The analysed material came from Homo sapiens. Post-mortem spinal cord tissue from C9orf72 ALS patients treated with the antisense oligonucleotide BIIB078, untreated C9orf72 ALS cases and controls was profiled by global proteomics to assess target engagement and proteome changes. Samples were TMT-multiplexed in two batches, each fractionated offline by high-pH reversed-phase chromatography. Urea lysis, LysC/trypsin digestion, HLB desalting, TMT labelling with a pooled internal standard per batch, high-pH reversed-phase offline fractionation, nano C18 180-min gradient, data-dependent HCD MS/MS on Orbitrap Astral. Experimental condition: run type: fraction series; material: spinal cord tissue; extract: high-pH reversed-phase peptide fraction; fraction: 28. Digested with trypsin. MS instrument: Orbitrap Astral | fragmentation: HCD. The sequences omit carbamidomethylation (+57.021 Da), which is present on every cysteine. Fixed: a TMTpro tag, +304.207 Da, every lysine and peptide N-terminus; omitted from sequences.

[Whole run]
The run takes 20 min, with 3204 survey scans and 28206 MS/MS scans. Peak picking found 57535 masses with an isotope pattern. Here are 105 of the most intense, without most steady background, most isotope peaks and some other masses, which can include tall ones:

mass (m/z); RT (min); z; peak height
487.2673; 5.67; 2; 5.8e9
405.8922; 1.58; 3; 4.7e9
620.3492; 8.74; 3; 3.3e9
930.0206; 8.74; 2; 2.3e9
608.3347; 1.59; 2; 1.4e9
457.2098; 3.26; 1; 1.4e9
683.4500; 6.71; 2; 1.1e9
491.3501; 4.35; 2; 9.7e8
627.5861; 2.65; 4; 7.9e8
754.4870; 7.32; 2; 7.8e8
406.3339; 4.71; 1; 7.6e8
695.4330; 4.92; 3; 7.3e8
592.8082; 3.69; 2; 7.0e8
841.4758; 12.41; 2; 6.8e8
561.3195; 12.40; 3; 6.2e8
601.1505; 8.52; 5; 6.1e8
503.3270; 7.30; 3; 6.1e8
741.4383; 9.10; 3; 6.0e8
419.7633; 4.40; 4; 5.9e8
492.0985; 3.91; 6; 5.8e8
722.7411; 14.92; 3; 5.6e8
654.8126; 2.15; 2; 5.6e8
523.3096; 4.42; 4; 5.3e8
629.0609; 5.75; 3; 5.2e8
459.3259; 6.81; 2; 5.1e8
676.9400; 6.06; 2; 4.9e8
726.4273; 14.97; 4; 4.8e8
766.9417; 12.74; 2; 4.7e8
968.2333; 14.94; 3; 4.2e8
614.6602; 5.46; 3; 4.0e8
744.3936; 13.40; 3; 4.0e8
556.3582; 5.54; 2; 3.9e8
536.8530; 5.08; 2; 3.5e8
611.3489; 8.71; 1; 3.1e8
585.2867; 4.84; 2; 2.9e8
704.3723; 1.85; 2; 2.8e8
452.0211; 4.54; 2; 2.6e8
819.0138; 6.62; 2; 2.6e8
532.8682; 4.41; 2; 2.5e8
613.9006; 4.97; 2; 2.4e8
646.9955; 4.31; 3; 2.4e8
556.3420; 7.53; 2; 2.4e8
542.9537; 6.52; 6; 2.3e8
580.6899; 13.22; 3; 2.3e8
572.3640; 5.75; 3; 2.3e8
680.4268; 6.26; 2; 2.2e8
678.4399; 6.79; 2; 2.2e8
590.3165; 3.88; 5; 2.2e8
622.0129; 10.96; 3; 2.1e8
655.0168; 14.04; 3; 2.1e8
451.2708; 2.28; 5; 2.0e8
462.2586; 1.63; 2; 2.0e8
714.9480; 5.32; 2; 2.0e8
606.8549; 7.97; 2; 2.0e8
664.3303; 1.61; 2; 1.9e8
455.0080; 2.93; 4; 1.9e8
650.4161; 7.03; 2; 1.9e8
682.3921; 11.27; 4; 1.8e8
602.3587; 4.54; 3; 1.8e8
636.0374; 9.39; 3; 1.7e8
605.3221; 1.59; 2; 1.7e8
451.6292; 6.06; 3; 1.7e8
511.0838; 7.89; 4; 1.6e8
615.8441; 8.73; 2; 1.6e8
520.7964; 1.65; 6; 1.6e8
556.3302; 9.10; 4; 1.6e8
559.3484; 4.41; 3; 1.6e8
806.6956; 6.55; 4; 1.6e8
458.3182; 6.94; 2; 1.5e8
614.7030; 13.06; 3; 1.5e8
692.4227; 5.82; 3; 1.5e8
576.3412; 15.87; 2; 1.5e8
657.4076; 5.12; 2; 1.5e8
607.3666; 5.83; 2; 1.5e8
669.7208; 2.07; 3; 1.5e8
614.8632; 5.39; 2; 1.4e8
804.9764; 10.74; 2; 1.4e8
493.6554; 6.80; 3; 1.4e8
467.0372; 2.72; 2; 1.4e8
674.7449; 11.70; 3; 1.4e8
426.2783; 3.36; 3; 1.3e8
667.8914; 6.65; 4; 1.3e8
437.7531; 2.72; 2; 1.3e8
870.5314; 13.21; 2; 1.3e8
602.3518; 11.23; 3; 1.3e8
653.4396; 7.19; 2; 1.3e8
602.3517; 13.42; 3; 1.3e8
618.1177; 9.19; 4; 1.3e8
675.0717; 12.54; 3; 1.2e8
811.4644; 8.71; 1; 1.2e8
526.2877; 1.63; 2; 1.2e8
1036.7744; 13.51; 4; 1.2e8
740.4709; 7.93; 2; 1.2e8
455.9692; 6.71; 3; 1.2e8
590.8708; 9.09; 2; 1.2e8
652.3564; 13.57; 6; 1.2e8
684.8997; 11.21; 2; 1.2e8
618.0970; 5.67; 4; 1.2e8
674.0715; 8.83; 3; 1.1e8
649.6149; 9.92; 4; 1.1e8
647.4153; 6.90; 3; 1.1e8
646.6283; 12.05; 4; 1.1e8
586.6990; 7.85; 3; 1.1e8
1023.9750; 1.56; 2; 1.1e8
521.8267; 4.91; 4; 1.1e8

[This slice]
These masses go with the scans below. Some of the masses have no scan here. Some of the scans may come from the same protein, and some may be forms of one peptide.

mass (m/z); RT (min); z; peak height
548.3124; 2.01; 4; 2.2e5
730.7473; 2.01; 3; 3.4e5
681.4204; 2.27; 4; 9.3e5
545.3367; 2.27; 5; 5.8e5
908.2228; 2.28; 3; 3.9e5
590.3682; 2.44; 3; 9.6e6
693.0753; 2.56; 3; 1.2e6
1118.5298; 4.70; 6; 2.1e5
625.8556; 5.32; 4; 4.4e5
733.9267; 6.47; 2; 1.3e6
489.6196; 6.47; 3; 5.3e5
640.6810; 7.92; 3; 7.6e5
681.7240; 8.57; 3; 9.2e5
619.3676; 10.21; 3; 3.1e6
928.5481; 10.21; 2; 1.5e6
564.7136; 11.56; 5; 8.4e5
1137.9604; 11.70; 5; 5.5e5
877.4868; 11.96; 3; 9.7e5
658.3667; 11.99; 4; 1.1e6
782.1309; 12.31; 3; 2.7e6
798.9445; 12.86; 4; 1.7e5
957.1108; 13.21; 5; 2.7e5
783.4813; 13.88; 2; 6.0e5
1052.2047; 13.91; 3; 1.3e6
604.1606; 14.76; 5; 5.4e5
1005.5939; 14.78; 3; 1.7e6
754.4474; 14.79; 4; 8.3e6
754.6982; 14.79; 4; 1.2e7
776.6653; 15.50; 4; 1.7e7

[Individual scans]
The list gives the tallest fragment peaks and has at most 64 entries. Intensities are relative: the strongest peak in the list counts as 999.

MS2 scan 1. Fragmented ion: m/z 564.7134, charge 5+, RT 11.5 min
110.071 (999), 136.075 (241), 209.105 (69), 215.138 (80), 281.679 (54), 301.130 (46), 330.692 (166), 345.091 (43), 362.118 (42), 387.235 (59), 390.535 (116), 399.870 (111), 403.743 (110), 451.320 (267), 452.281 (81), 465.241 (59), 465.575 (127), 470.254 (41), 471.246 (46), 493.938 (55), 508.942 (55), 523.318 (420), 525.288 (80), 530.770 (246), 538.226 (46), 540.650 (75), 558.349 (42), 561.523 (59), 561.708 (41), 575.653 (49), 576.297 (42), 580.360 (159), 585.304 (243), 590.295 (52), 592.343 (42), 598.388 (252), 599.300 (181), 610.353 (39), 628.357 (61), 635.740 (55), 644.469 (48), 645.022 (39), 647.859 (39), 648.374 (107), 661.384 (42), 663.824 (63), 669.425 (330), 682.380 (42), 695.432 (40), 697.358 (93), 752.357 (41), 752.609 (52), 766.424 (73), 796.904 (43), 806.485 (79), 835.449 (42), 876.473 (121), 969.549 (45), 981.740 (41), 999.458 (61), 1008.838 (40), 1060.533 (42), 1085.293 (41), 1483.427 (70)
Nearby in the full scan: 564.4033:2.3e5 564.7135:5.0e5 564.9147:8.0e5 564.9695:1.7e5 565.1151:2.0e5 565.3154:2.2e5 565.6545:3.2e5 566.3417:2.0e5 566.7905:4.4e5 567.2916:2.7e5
Candidate: FAHIDGDHLTLLNVYHAFK
Certainty: firm, 99%
Other contenders: n/a
Fragment ions: [(110.071, "imm(H)"), (523.318, "b2"), (669.425, "y3"), (451.320, "y1"), (598.388, "y2"), (530.770, "b7^2"), (136.075, "imm(Y)"), (599.300, "b8^2"), (330.692, "b3^2"), (876.473, "b13^2"), (399.870, "b8^3"), (403.743, "y4^2"), (648.374, "y8^2"), (697.358, "b10-18^2"), (452.281, "b1"), (215.138, "int(LT)"), (806.485, "y4"), (766.424, "y17^3"), (209.105, "int(AH)"), (387.235, "b4^2"), (508.942, "b11^3"), (590.295, "b8-18^2"), (471.246, "b10^3"), (301.130, "int(YH)"), (969.549, "y5"), (1060.533, "b7")]

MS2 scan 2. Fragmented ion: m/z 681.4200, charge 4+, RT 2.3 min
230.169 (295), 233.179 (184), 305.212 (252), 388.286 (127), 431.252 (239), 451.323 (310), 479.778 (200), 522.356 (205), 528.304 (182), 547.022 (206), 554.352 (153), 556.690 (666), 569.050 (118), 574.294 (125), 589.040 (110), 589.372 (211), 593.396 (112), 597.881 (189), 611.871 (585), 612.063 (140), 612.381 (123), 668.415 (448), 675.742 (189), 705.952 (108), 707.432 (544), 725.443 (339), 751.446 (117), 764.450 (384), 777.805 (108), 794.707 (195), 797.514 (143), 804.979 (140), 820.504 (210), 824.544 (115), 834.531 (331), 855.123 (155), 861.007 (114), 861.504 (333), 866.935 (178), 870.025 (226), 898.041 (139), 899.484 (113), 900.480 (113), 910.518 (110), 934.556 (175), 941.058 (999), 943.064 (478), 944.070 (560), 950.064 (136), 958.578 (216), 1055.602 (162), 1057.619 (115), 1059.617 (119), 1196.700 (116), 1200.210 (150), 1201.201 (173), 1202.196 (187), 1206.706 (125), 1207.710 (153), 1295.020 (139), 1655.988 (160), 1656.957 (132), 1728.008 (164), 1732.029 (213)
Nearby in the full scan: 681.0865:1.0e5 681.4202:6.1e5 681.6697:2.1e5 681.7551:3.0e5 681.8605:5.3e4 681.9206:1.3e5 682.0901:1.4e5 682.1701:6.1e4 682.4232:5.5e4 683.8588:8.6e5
Candidate: SKPVSQKPPPPSEK
Certainty: firm, 99%
Other contenders: n/a
Fragment ions: [(941.058, "y12-18^2"), (556.690, "b7^3"), (764.450, "y4"), (861.504, "y5"), (834.531, "b7^2"), (451.323, "y1"), (305.212, "intact tag"), (431.252, "y5^2"), (589.372, "b8^3 isotope"), (479.778, "y6^2"), (528.304, "y7^2"), (1055.602, "y7"), (554.352, "b5^2"), (950.064, "y12^2"), (824.544, "b2"), (589.040, "b8^3"), (777.805, "y13^3")]

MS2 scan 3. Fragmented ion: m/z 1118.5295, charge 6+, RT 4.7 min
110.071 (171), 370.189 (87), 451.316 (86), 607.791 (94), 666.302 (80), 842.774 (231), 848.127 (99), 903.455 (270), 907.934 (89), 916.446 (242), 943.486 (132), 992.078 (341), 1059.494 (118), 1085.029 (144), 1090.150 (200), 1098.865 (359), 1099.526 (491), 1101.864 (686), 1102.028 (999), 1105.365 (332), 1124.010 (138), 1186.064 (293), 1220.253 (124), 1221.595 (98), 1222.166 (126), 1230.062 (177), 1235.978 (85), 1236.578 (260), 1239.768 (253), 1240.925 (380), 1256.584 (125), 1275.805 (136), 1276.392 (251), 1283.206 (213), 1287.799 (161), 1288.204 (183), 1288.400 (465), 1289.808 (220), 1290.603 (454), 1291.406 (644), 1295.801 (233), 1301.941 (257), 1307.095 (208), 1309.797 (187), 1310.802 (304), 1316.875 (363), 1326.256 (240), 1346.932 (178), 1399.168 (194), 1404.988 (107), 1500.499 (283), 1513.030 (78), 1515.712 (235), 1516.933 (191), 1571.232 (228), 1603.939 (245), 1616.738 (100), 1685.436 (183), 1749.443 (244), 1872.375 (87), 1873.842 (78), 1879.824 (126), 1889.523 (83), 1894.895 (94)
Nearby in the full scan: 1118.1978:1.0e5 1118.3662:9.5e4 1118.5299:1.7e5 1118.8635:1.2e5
Candidate: not identified

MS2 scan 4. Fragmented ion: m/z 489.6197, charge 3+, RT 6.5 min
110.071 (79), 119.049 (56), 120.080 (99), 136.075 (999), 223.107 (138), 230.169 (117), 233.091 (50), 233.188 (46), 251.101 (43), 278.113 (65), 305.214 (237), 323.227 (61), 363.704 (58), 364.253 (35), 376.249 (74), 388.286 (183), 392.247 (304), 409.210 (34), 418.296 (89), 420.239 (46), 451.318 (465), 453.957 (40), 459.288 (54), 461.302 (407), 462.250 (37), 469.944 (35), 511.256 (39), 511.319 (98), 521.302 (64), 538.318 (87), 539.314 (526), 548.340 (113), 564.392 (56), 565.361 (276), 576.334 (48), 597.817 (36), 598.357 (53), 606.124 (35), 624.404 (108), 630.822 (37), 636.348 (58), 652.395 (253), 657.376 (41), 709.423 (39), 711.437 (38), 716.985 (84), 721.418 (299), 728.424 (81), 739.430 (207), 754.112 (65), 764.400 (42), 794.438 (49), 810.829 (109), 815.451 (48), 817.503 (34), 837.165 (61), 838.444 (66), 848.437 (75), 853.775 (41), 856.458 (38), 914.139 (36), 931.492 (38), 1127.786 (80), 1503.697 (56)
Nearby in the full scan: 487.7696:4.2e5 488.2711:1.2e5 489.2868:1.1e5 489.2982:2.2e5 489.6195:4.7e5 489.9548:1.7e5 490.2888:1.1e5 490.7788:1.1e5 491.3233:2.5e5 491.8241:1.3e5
Candidate: SFLSYNK
Certainty: firm, 99%
Other contenders: n/a
Fragment ions: [(136.075, "imm(Y)"), (539.314, "b2"), (451.318, "y1"), (392.247, "b1"), (721.418, "b4-18"), (565.361, "y2"), (652.395, "b3"), (305.214, "intact tag"), (739.430, "b4"), (223.107, "int(SY-28)"), (548.340, "y2-17"), (624.404, "a3"), (120.080, "imm(F)"), (511.319, "a2"), (538.318, "y6^2"), (728.424, "y3"), (278.113, "int(YN)"), (521.302, "b2-18"), (233.091, "int(SY-18)"), (815.451, "y4"), (251.101, "int(SY)"), (511.256, "int(FLSY)"), (711.437, "a4"), (364.253, "a1")]

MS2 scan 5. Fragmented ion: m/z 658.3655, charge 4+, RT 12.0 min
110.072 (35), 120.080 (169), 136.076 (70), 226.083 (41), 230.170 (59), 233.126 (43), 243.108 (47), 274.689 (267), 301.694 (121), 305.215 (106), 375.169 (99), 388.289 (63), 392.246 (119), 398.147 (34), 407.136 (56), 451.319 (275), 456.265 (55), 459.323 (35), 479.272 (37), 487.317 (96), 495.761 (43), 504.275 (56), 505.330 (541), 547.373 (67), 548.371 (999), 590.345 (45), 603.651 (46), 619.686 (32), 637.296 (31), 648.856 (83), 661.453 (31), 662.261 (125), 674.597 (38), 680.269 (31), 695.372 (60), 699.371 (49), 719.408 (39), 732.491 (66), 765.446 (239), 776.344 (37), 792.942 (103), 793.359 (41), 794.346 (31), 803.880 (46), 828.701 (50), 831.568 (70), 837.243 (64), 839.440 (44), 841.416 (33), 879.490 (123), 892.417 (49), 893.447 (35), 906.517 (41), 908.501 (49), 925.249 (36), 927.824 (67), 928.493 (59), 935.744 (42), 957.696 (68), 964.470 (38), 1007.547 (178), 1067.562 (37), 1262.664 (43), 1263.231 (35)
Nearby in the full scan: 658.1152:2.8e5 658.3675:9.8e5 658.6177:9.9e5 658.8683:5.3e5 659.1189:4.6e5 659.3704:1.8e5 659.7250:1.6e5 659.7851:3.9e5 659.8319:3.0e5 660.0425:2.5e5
Candidate: SLPYNQPGTCYTLVALPK
Certainty: firm, 99%
Other contenders: n/a
Fragment ions: [(548.371, "y2"), (505.330, "b2"), (451.319, "y1"), (274.689, "y2^2"), (765.446, "b4"), (1007.547, "b6"), (879.490, "b5"), (392.246, "b1"), (305.215, "intact tag"), (487.317, "b2-18"), (136.076, "imm(Y)"), (831.568, "y5"), (732.491, "y4"), (243.108, "int(NQ)"), (1262.664, "b9"), (680.269, "int(PGTCYT)"), (661.453, "y3")]

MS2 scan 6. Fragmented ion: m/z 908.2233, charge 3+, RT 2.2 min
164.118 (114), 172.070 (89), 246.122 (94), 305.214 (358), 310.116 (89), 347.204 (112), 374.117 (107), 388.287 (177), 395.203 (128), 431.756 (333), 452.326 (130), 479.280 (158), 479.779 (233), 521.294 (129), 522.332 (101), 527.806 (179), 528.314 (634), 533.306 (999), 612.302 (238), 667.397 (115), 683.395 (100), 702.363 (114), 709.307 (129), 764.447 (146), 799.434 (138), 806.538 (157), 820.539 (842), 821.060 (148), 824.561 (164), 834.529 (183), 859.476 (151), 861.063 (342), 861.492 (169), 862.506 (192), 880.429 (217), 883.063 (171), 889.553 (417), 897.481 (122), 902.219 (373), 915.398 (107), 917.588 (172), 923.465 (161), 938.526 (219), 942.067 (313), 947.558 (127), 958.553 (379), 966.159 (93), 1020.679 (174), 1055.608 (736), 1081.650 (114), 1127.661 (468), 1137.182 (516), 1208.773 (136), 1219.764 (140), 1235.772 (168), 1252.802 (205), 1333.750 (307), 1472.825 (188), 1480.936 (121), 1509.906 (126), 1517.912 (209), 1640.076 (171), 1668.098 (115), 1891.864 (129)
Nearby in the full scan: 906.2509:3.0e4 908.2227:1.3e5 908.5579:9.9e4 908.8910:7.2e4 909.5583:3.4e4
The same neutral mass as scan 2, in a different charge state and at about the same time. The peaks in common include that scan's b2, b7^2, y4, y5, y6^2, y7 and y7^2.
Candidate: SKPVSQKPPPPSEK
Certainty: firm, 99%
Other contenders: n/a
Fragment ions: [(1055.608, "y7"), (528.314, "y7^2"), (1127.661, "b13-18^2"), (958.553, "y6"), (902.219, "p-18^3"), (305.214, "intact tag"), (479.779, "y6^2"), (834.529, "b7^2"), (1020.679, "b4"), (883.063, "b8^2"), (861.492, "y5"), (1235.772, "b6"), (824.561, "b2"), (806.538, "b2-18"), (764.447, "y4"), (667.397, "y3")]

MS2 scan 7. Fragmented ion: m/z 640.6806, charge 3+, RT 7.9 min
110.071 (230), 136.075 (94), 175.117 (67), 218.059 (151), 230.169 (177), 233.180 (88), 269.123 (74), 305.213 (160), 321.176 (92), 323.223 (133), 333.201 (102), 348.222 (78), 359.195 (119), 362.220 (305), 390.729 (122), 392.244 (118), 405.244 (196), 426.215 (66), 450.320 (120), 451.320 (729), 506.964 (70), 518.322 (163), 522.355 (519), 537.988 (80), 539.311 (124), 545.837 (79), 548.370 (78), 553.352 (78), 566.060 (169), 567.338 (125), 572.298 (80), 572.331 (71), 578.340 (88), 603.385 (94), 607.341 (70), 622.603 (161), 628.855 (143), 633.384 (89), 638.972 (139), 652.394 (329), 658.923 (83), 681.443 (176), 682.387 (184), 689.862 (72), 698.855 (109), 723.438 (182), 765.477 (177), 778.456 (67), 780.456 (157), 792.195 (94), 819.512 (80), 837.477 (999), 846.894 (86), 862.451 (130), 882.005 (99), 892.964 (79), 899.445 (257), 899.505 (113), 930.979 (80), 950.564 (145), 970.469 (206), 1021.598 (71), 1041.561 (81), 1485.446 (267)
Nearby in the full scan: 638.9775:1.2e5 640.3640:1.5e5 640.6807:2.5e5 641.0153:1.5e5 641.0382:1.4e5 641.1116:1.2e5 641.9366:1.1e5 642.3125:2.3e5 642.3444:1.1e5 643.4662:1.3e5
Candidate: SFLAGGIAGCCAK
Certainty: firm, 99%
Other contenders: n/a
Fragment ions: [(837.477, "b6"), (451.320, "y1"), (522.355, "y2"), (652.394, "b3"), (899.445, "y5"), (970.469, "y6"), (682.387, "y3"), (723.438, "b4"), (305.213, "intact tag"), (780.456, "b5"), (218.059, "int(GC)"), (950.564, "b7"), (539.311, "b2"), (392.244, "b1"), (1021.598, "b8")]

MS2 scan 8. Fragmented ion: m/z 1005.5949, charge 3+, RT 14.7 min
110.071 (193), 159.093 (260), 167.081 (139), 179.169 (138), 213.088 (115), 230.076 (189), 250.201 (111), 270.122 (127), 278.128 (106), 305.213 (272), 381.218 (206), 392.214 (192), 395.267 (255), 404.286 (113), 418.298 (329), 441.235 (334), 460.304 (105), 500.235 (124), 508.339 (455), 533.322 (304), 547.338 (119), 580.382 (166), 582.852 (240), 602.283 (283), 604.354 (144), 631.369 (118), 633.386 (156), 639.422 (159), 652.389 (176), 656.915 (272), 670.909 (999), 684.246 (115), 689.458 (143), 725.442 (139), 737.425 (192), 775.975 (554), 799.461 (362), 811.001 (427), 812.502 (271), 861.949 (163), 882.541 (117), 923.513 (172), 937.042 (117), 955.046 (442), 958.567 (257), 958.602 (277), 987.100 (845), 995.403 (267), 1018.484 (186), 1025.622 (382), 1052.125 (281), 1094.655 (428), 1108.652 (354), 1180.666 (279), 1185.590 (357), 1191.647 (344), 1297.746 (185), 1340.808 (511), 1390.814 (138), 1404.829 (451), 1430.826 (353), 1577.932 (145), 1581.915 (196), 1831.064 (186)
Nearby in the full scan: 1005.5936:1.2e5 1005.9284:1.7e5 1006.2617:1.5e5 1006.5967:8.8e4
Candidate: LDVEFKPLAPDGVLLFSGGK
Certainty: firm, 99%
Other contenders: n/a
Fragment ions: [(670.909, "b6^2"), (775.975, "b8^2"), (1340.808, "b6"), (508.339, "y2"), (1025.622, "y7"), (799.461, "y5"), (1108.652, "b15^2"), (418.298, "b1"), (533.322, "b2"), (1052.125, "b14^2"), (305.213, "intact tag"), (582.852, "y9-17^2"), (652.389, "y4"), (1577.932, "y13"), (937.042, "b12-18^2")]

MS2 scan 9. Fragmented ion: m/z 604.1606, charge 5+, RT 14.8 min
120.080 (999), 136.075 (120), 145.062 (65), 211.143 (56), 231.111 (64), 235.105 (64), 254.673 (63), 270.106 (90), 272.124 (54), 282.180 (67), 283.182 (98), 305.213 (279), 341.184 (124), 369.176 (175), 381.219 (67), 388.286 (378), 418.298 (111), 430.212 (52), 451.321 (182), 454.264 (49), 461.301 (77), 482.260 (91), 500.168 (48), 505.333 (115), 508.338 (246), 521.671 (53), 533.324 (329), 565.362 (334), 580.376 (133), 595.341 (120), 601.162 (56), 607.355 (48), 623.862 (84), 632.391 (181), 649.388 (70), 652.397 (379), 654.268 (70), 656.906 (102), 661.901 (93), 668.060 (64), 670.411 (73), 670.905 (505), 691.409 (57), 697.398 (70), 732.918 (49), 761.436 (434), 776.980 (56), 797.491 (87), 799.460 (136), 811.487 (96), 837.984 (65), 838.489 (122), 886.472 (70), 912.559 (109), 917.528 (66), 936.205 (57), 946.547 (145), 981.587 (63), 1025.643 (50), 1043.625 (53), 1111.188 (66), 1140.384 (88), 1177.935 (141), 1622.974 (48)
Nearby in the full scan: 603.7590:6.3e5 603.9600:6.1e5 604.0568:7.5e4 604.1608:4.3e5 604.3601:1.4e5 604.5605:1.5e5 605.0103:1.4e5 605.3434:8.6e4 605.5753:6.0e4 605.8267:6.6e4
Candidate: LDVEFKPLAPDGVLLFSGGK with an M+2 precursor
Certainty: firm, 99%
Other contenders: n/a
Fragment ions: [(120.080, "imm(F)"), (670.905, "b6^2"), (761.436, "b4"), (652.397, "y4"), (565.362, "y3"), (533.324, "b2"), (305.213, "intact tag"), (508.338, "y2"), (451.321, "y1"), (632.391, "b3"), (369.176, "int(PDGV)"), (799.460, "y5"), (580.376, "int(FK)"), (838.489, "y14^2 isotope"), (595.341, "int(PDGVLL)"), (505.333, "a2"), (418.298, "b1"), (912.559, "y6"), (283.182, "y3^2"), (811.487, "b9^2"), (661.901, "b6-18^2"), (482.260, "int(PDGVL)"), (270.106, "int(PDG)"), (697.398, "y11^2"), (282.180, "int(PLA)"), (917.528, "b11^2"), (837.984, "y14^2"), (145.062, "int(SG)"), (235.105, "int(FS)"), (254.673, "y2^2"), (211.143, "int(PL)"), (272.124, "int(DGV)"), (1043.625, "b14-17^2"), (1025.643, "y7"), (732.918, "y12^2")]

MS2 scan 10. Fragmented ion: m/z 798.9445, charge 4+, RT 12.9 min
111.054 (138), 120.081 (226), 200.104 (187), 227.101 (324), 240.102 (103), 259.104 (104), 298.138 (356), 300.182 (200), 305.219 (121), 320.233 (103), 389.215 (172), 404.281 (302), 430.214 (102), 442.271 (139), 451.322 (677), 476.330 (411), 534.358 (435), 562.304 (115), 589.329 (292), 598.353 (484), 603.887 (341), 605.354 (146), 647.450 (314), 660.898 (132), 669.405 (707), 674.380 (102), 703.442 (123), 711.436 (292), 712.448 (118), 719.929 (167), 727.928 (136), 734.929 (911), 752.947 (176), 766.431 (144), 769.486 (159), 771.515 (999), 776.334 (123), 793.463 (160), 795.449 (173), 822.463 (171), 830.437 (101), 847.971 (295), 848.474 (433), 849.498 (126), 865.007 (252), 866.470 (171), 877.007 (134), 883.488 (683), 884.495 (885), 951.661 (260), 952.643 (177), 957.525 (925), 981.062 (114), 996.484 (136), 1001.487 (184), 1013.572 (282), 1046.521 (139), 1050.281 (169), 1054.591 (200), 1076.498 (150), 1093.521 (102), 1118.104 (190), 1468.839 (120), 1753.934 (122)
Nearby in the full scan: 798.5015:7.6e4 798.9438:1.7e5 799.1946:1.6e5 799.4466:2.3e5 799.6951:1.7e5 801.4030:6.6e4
Candidate: TLKPGTMMPEAFLQEAQIM[Oxidation]K
Certainty: firm, 99%
Other contenders: n/a
Fragment ions: [(734.929, "b8^2"), (669.405, "b7^2"), (883.488, "b11^2"), (451.322, "y1"), (598.353, "y2"), (534.358, "y2-64"), (848.474, "b10^2 isotope"), (476.330, "b3^2"), (298.138, "int(PEA)"), (603.887, "b6^2"), (847.971, "b10^2"), (711.436, "y3"), (1013.572, "b13^2"), (951.661, "b3"), (120.081, "imm(F)"), (389.215, "int(FLQ)"), (822.463, "y4-17"), (660.898, "b7-17^2"), (1468.839, "b8")]

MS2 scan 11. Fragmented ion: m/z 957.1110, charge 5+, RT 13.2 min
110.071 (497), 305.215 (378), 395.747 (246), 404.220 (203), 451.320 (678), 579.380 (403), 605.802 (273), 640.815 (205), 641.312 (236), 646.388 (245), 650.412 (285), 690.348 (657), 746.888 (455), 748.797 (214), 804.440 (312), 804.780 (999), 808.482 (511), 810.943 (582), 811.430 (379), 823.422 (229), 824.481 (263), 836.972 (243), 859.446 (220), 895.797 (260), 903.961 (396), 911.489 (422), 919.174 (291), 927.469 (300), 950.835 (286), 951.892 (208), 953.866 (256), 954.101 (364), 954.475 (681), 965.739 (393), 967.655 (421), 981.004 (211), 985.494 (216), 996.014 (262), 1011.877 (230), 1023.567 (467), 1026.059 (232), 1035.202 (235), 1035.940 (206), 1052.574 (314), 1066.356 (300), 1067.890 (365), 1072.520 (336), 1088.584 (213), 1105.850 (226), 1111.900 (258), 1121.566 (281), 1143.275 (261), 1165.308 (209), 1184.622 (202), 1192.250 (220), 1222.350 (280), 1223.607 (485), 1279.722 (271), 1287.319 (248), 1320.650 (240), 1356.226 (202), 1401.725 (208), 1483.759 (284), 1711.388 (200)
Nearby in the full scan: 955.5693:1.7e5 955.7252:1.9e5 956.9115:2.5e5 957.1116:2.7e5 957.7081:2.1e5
Candidate: TYGLMDSHAVLQISSAKPSDAGTYVCLAQNALGTAQK with an M+2 precursor
Certainty: good, 90%
Other contenders: n/a
Fragment ions: [(804.780, "b17^3 isotope"), (451.320, "y1"), (690.348, "b10^2"), (808.482, "y5"), (110.071, "imm(H)"), (746.888, "b11^2"), (579.380, "y2"), (305.215, "intact tag"), (1067.890, "b25^3"), (1072.520, "b7"), (804.440, "b17^3"), (650.412, "y3"), (641.312, "b9^2 isotope"), (985.494, "b6"), (981.004, "b16-18^2"), (640.815, "b9^2")]

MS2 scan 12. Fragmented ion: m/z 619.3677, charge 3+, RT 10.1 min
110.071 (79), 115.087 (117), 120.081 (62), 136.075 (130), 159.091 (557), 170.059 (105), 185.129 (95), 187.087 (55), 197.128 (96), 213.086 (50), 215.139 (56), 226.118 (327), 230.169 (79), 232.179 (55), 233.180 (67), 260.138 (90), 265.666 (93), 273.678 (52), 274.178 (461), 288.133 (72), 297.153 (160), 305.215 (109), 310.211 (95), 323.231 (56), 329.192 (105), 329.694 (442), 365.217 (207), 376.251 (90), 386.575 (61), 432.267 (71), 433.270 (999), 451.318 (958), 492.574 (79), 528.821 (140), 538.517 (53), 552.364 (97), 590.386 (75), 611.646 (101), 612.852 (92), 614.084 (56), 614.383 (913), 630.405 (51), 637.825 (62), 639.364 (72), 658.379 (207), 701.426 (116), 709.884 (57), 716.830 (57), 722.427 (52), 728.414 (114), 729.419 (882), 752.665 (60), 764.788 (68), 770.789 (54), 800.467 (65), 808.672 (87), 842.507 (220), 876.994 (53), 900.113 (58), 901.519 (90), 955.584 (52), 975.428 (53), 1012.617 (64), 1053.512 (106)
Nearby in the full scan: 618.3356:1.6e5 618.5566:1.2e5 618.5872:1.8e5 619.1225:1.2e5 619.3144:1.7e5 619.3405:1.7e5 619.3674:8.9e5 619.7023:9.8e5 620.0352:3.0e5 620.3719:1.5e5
Candidate: QPQAIITWYK
Certainty: firm, 99%
Other contenders: n/a
Fragment ions: [(433.270, "b1"), (451.318, "y1"), (614.383, "y2"), (729.419, "b4"), (159.091, "imm(W)"), (226.118, "int(PQ)"), (842.507, "b5"), (658.379, "b3"), (297.153, "int(PQA)"), (136.075, "imm(Y)"), (701.426, "a4"), (305.215, "intact tag"), (197.128, "int(IT-18)"), (185.129, "int(AI)"), (901.519, "y4"), (260.138, "int(TW-28)"), (288.133, "int(TW)"), (800.467, "y3"), (215.139, "int(IT)"), (955.584, "b6")]

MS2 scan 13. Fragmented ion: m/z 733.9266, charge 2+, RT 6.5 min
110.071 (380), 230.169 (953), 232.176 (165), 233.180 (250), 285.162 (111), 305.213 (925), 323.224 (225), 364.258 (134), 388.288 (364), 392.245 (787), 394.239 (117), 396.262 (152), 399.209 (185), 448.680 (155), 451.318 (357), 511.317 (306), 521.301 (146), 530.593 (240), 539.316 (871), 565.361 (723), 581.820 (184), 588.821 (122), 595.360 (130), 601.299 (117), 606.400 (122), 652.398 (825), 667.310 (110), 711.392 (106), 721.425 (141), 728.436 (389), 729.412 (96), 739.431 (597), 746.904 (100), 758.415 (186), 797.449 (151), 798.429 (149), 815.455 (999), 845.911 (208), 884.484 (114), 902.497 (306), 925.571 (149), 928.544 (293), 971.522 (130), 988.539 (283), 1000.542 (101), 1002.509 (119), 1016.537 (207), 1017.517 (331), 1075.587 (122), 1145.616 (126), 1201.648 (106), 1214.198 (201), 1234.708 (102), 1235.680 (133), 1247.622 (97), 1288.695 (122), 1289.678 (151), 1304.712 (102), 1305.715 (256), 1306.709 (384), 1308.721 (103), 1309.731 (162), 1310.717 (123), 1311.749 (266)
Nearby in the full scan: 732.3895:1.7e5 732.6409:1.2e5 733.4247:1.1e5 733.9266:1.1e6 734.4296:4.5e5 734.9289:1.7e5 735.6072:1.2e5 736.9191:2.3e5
The same neutral mass as scan 4, in a different charge state and at about the same time. Recurring here: scan 4's b1, b2, b3, b4, y1, y2, y3 and y4.
Candidate: SFLSYNK
Certainty: firm, 99%
Other contenders: n/a
Fragment ions: [(815.455, "y4"), (305.213, "intact tag"), (539.316, "b2"), (652.398, "b3"), (392.245, "b1"), (565.361, "y2"), (739.431, "b4"), (728.436, "y3"), (451.318, "y1"), (902.497, "b5"), (511.317, "a2"), (928.544, "y5"), (988.539, "a6"), (1016.537, "b6"), (797.449, "y4-18"), (798.429, "y4-17"), (521.301, "b2-18"), (721.425, "b4-18"), (364.258, "a1"), (884.484, "b5-18"), (711.392, "y3-17")]

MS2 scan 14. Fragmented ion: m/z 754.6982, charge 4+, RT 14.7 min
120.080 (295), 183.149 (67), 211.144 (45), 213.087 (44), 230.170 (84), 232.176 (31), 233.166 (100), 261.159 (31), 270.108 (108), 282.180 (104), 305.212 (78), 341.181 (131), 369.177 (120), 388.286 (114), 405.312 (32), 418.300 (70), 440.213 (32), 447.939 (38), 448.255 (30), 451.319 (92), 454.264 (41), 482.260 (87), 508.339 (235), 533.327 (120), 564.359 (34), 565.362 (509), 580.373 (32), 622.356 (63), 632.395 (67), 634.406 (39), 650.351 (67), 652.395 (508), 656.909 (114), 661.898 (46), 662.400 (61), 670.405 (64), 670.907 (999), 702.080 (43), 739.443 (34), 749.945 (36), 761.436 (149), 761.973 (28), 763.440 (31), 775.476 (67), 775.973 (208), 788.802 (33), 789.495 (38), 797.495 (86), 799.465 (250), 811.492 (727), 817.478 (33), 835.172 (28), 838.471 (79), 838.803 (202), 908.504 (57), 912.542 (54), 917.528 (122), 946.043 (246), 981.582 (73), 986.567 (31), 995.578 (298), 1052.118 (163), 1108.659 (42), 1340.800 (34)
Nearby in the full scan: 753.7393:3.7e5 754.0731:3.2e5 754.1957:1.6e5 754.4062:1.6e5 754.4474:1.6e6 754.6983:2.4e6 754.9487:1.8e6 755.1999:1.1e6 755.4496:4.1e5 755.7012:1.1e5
Candidate: LDVEFKPLAPDGVLLFSGGK with an M+1 precursor
Certainty: firm, 99%
Other contenders: n/a
Fragment ions: [(670.907, "b6^2"), (811.492, "b9^2"), (565.362, "y3"), (652.395, "y4"), (995.578, "b13^2"), (120.080, "imm(F)"), (799.465, "y5"), (946.043, "b12^2"), (508.339, "y2"), (775.973, "b8^2"), (1052.118, "b14^2"), (761.436, "b4"), (917.528, "b11^2"), (369.177, "int(PDGV)"), (533.327, "b2"), (270.108, "int(PDG)"), (282.180, "int(PLA)"), (233.166, "int(LF-28)"), (451.319, "y1"), (482.260, "int(PDGVL)"), (305.212, "intact tag"), (418.300, "b1"), (632.395, "b3"), (183.149, "int(PL-28)"), (662.400, "b6-17^2"), (908.504, "b5"), (912.542, "y6"), (661.898, "b6-18^2"), (211.144, "int(PL)"), (213.087, "int(PD)"), (1108.659, "b15^2"), (749.945, "p-18^4"), (1340.800, "b6"), (580.373, "int(FK)"), (261.159, "int(LF)"), (986.567, "b13-18^2")]

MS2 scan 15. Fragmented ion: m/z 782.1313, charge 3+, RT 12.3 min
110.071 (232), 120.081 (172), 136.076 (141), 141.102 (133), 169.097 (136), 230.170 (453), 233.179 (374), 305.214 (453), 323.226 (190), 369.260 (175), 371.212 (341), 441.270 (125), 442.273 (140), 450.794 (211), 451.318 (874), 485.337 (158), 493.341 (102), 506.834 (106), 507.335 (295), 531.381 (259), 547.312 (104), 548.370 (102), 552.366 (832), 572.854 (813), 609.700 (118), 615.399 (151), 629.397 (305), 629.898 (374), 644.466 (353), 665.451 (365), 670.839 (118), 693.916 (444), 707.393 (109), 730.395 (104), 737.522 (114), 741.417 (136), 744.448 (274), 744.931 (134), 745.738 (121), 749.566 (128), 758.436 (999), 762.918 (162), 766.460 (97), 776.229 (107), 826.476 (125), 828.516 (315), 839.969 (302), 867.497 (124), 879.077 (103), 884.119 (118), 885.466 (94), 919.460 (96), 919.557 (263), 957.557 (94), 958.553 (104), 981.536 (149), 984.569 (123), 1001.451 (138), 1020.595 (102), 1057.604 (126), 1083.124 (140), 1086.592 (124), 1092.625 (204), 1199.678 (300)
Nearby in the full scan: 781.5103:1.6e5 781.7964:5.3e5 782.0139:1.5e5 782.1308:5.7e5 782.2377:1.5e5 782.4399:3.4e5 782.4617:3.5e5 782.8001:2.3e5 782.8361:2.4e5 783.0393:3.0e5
Candidate: KYLMIEEYLTK with an M+1 precursor
Certainty: firm, 99%
Other contenders: n/a
Fragment ions: [(758.436, "b7^2"), (451.318, "y1"), (552.366, "y2"), (572.854, "b4^2"), (305.214, "intact tag"), (693.916, "b6^2"), (629.898, "b5^2 isotope"), (665.451, "y3"), (828.516, "y4"), (629.397, "b5^2"), (839.969, "b8^2"), (1199.678, "y7"), (507.335, "b3^2"), (450.794, "b2^2"), (369.260, "b1^2"), (136.076, "imm(Y)"), (442.273, "b2-17^2"), (1086.592, "y6"), (737.522, "b1"), (958.553, "y5 isotope"), (957.557, "y5")]

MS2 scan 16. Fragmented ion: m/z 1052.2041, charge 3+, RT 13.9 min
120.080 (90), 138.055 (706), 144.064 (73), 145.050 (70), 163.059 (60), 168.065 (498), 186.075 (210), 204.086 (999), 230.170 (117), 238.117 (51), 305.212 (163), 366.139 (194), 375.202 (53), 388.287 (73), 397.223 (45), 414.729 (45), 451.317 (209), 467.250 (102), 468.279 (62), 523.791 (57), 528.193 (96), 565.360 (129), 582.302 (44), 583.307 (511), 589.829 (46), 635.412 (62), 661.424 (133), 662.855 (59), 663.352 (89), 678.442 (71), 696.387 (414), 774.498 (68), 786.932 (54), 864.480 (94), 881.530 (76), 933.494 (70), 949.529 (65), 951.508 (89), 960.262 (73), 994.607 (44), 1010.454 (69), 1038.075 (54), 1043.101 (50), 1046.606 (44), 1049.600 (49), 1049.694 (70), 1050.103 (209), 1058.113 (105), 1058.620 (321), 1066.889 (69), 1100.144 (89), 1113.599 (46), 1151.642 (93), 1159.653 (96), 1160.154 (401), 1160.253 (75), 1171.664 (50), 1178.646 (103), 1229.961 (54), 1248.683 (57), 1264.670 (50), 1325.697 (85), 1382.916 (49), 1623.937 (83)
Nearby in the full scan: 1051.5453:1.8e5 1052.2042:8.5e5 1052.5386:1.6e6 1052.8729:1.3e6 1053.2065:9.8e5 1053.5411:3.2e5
Candidate: YDLPASINFILNK with an N-glycan of about 1038 Da, composition not settled
Certainty: good, 90%
Other contenders: n/a
Fragment ions: [(204.086, "HexNAc oxonium"), (138.055, "HexNAc fragment oxonium"), (583.307, "b2"), (168.065, "HexNAc-2H2O oxonium"), (696.387, "b3"), (1160.154, "Y1^2"), (1058.620, "Y0^2"), (186.075, "HexNAc-H2O oxonium"), (451.317, "y1"), (366.139, "HexHexNAc oxonium"), (305.212, "intact tag"), (661.424, "y3-17"), (565.360, "y2"), (1178.646, "b8"), (528.193, "Hex2HexNAc oxonium"), (864.480, "b5"), (120.080, "imm(F)"), (951.508, "b6"), (1325.697, "b9"), (144.064, "HexNAc fragment oxonium"), (678.442, "y3"), (933.494, "b6-18"), (774.498, "y4-17"), (468.279, "b1"), (375.202, "int(INF)")]

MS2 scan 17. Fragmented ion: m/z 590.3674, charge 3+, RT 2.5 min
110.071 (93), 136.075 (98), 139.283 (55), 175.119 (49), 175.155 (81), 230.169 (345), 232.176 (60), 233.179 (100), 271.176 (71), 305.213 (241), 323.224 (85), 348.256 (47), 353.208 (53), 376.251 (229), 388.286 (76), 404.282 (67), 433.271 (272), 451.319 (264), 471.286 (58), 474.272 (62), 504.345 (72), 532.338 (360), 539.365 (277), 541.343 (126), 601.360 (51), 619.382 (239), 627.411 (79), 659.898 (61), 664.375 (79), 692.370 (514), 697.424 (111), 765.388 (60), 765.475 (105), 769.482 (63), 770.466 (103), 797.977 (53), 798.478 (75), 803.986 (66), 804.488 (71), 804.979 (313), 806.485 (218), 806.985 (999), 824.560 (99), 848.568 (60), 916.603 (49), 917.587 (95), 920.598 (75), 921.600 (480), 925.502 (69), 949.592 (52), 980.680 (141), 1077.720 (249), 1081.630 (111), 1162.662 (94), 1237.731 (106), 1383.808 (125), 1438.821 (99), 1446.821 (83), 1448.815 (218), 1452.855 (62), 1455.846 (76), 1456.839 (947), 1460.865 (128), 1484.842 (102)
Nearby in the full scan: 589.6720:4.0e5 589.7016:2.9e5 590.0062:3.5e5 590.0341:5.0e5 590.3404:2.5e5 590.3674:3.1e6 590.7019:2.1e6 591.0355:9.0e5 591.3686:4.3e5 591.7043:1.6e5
Candidate: AGVCPPKK
Certainty: firm, 99%
Other contenders: n/a
Fragment ions: [(692.370, "b4"), (532.338, "b3"), (539.365, "y4^2"), (433.271, "b2"), (451.319, "y1"), (1077.720, "y4"), (305.213, "intact tag"), (619.382, "y5^2"), (376.251, "b1"), (980.680, "y3"), (697.424, "y7^2"), (664.375, "a4"), (627.411, "int(PPK)"), (504.345, "a3"), (659.898, "b7^2"), (348.256, "a1")]

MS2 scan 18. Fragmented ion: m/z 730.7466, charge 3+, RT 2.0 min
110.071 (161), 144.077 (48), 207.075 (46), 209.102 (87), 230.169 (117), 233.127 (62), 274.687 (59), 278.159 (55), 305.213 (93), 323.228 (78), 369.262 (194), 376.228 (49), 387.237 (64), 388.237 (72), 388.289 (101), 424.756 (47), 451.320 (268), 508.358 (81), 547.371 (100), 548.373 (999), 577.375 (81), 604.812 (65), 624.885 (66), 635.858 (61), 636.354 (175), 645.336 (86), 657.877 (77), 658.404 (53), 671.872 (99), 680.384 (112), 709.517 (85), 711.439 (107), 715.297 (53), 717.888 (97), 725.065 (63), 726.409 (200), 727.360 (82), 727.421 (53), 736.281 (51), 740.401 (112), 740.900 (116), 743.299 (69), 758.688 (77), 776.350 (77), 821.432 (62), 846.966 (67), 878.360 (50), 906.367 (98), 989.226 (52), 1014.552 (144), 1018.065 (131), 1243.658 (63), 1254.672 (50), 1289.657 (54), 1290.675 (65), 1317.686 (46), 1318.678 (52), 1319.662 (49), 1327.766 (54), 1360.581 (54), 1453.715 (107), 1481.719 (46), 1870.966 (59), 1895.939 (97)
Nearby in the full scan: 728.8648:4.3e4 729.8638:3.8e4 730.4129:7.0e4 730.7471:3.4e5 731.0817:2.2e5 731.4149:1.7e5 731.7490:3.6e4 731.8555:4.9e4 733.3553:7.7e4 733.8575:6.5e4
Candidate: KPYCNAHYPK
Certainty: firm, 99%
Other contenders: n/a
Fragment ions: [(548.373, "y2"), (451.320, "y1"), (369.262, "b1^2"), (636.354, "b5^2"), (110.071, "imm(H)"), (740.900, "b7^2 isotope"), (740.401, "b7^2"), (711.439, "y3"), (1453.715, "y9"), (671.872, "b6^2"), (305.213, "intact tag"), (209.102, "int(AH)"), (709.517, "a1"), (727.360, "y9^2"), (725.065, "p-17^3"), (274.687, "y2^2"), (1254.672, "b5-17"), (424.756, "y4^2")]

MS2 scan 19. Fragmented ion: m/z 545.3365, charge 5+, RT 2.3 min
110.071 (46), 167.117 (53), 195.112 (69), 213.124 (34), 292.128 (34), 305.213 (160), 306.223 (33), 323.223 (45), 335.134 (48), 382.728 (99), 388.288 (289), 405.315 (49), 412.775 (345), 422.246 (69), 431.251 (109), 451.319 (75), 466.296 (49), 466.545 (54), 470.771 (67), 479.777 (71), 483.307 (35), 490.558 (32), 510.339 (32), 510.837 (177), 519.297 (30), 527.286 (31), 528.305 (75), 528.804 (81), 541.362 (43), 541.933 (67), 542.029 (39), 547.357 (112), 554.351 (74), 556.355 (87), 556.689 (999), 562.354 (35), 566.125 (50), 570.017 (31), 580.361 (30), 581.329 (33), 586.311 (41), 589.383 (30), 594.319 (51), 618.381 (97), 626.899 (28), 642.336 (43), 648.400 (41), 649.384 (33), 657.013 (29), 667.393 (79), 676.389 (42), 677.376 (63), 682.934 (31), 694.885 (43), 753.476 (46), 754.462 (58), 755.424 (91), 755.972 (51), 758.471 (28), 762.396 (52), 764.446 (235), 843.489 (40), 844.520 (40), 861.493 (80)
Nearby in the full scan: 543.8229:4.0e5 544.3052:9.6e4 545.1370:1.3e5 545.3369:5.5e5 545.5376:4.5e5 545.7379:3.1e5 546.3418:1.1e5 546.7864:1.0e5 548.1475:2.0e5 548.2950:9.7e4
The same neutral mass as scan 6, at another charge and at about the same time. The peaks in common include that scan's y3, y4, y5, y6^2 and y7^2.
Candidate: SKPVSQKPPPPSEK
Certainty: firm, 99%
Other contenders: n/a
Fragment ions: [(556.689, "b7^3"), (412.775, "b2^2"), (764.446, "y4"), (510.837, "b4^2"), (305.213, "intact tag"), (431.251, "y5^2"), (382.728, "y4^2"), (618.381, "b6^2"), (528.804, "y7^2 isotope"), (861.493, "y5"), (667.393, "y3"), (528.305, "y7^2"), (451.319, "y1"), (554.351, "b5^2"), (479.777, "y6^2"), (195.112, "int(PP)"), (422.246, "y5-18^2"), (470.771, "y6-18^2"), (541.933, "p-17^5"), (167.117, "int(PP-28)"), (648.400, "int(SQK)"), (843.489, "y5-18"), (844.520, "int(PVSQK)"), (562.354, "y2-18"), (649.384, "y3-18"), (580.361, "y2"), (519.297, "y7-18^2")]

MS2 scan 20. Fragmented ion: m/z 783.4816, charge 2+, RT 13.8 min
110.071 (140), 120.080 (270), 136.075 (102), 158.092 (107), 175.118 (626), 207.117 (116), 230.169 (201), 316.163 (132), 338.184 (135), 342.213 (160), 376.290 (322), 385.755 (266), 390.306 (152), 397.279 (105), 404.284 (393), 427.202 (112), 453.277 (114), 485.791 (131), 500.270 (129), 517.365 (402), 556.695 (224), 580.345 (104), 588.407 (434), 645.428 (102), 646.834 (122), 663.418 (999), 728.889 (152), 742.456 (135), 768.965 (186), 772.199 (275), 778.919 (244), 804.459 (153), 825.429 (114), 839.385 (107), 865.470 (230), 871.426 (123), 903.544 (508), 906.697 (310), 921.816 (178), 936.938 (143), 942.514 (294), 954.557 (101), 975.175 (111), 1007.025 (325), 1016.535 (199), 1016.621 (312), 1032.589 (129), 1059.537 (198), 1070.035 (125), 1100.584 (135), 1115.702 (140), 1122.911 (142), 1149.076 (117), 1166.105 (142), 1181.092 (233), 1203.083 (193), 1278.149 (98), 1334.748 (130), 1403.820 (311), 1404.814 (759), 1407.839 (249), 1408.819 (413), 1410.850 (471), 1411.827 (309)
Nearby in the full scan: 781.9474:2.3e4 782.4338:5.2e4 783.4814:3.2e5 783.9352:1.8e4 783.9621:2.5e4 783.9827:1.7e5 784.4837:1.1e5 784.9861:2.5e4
Candidate: VLAISDLVIYR
Certainty: firm, 99%
Other contenders: n/a
Fragment ions: [(663.418, "y5"), (175.118, "y1"), (903.544, "b6"), (588.407, "b3"), (517.365, "b2"), (404.284, "b1"), (376.290, "a1"), (1016.621, "b7"), (865.470, "y7"), (1115.702, "b8"), (338.184, "y2"), (1032.589, "y9-17"), (158.092, "y1-17"), (136.075, "imm(Y)")]

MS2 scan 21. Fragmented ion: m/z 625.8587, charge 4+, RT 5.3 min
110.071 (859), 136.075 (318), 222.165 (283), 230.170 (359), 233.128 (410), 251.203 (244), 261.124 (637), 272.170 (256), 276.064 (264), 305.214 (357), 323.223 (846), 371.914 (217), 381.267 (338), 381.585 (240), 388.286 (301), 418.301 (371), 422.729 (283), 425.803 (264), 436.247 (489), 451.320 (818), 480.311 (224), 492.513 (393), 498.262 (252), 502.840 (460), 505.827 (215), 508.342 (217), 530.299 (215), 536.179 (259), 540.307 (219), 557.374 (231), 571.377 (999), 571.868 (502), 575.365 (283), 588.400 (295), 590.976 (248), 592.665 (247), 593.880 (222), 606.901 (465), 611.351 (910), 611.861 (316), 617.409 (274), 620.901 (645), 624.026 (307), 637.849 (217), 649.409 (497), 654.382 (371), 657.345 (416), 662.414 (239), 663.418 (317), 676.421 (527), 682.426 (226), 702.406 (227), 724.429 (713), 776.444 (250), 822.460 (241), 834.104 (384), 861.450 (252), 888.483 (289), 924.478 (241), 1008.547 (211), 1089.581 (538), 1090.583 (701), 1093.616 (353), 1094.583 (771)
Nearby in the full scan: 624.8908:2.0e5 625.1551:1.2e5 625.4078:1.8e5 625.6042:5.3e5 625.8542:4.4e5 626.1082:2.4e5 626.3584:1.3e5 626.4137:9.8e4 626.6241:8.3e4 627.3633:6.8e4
Candidate: LKPGHVPYCDLCK with an M+1 precursor
Certainty: good, 90%
Other contenders: n/a
Fragment ions: [(571.377, "b5^2"), (611.351, "y2"), (110.071, "imm(H)"), (451.320, "y1"), (724.429, "y3"), (620.901, "b6^2"), (502.840, "b4^2"), (418.301, "b1"), (305.214, "intact tag"), (136.075, "imm(Y)"), (888.483, "b10^2"), (425.803, "b2^2"), (536.179, "int(PYCD)"), (592.665, "b10^3"), (822.460, "b9-17^2")]

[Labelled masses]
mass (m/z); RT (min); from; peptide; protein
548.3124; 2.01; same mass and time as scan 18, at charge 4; KPYCNAHYPK; NEBL (or a close relative)
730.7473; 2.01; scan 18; KPYCNAHYPK; NEBL (or a close relative)
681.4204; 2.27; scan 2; SKPVSQKPPPPSEK; BAG3
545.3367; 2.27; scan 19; SKPVSQKPPPPSEK; BAG3
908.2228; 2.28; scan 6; SKPVSQKPPPPSEK; BAG3
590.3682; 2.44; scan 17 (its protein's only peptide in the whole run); AGVCPPKK; SLPI (rests on one peptide)
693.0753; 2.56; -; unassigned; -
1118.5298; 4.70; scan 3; unassigned; -
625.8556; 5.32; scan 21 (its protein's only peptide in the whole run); LKPGHVPYCDLCK with an M+1 precursor; ZFYVE1 (rests on one peptide)
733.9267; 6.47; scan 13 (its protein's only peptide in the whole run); SFLSYNK; RUFY2 (rests on one peptide)
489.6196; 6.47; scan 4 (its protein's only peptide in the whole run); SFLSYNK; RUFY2 (rests on one peptide)
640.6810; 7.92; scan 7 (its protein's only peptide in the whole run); SFLAGGIAGCCAK; SLC25A16 (rests on one peptide)
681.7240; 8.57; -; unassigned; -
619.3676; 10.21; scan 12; QPQAIITWYK; HSPG2
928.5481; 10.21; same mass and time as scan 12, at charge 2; QPQAIITWYK; HSPG2
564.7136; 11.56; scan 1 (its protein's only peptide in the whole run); FAHIDGDHLTLLNVYHAFK; DHX15 (rests on one peptide)
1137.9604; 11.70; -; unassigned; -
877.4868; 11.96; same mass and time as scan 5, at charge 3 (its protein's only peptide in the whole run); SLPYNQPGTCYTLVALPK; COPG1 (rests on one peptide)
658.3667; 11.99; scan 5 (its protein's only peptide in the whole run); SLPYNQPGTCYTLVALPK; COPG1 (rests on one peptide)
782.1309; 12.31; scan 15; KYLMIEEYLTK with an M+1 precursor; BAG3
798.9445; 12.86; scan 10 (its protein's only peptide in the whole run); TLKPGTMMPEAFLQEAQIM[Oxidation]K; YES1 (rests on one peptide)
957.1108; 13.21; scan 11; TYGLMDSHAVLQISSAKPSDAGTYVCLAQNALGTAQK with an M+2 precursor; HSPG2
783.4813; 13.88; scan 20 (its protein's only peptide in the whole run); VLAISDLVIYR; ZFYVE1 (rests on one peptide)
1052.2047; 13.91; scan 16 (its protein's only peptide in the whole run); YDLPASINFILNK carrying about 1038 Da of N-glycan of unsettled composition; LIPA (rests on one peptide)
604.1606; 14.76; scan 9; LDVEFKPLAPDGVLLFSGGK with an M+2 precursor; HSPG2
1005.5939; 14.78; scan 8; LDVEFKPLAPDGVLLFSGGK; HSPG2
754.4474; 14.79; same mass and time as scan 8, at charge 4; LDVEFKPLAPDGVLLFSGGK; HSPG2
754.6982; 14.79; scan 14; LDVEFKPLAPDGVLLFSGGK with an M+1 precursor; HSPG2
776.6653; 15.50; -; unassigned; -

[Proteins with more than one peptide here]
- Scans 2, 6, 15 and 19: 2 peptides of BAG family molecular chaperone regulator 3 (BAG3, O95817). These scans cover residues 348-361 and 450-460 of its 575 residues.
- Scans 8, 9, 11, 12 and 14: 3 peptides of Basement membrane-specific heparan sulfate proteoglycan core protein (HSPG2, P98160). These scans cover residues 2656-2665, 3160-3196 and 3953-3972 of its 4391 residues.
- Scans 20 and 21: 2 peptides of Zinc finger FYVE domain-containing protein 1 (ZFYVE1, Q9HBF4). These scans cover residues 63-75 and 256-266 of its 777 residues.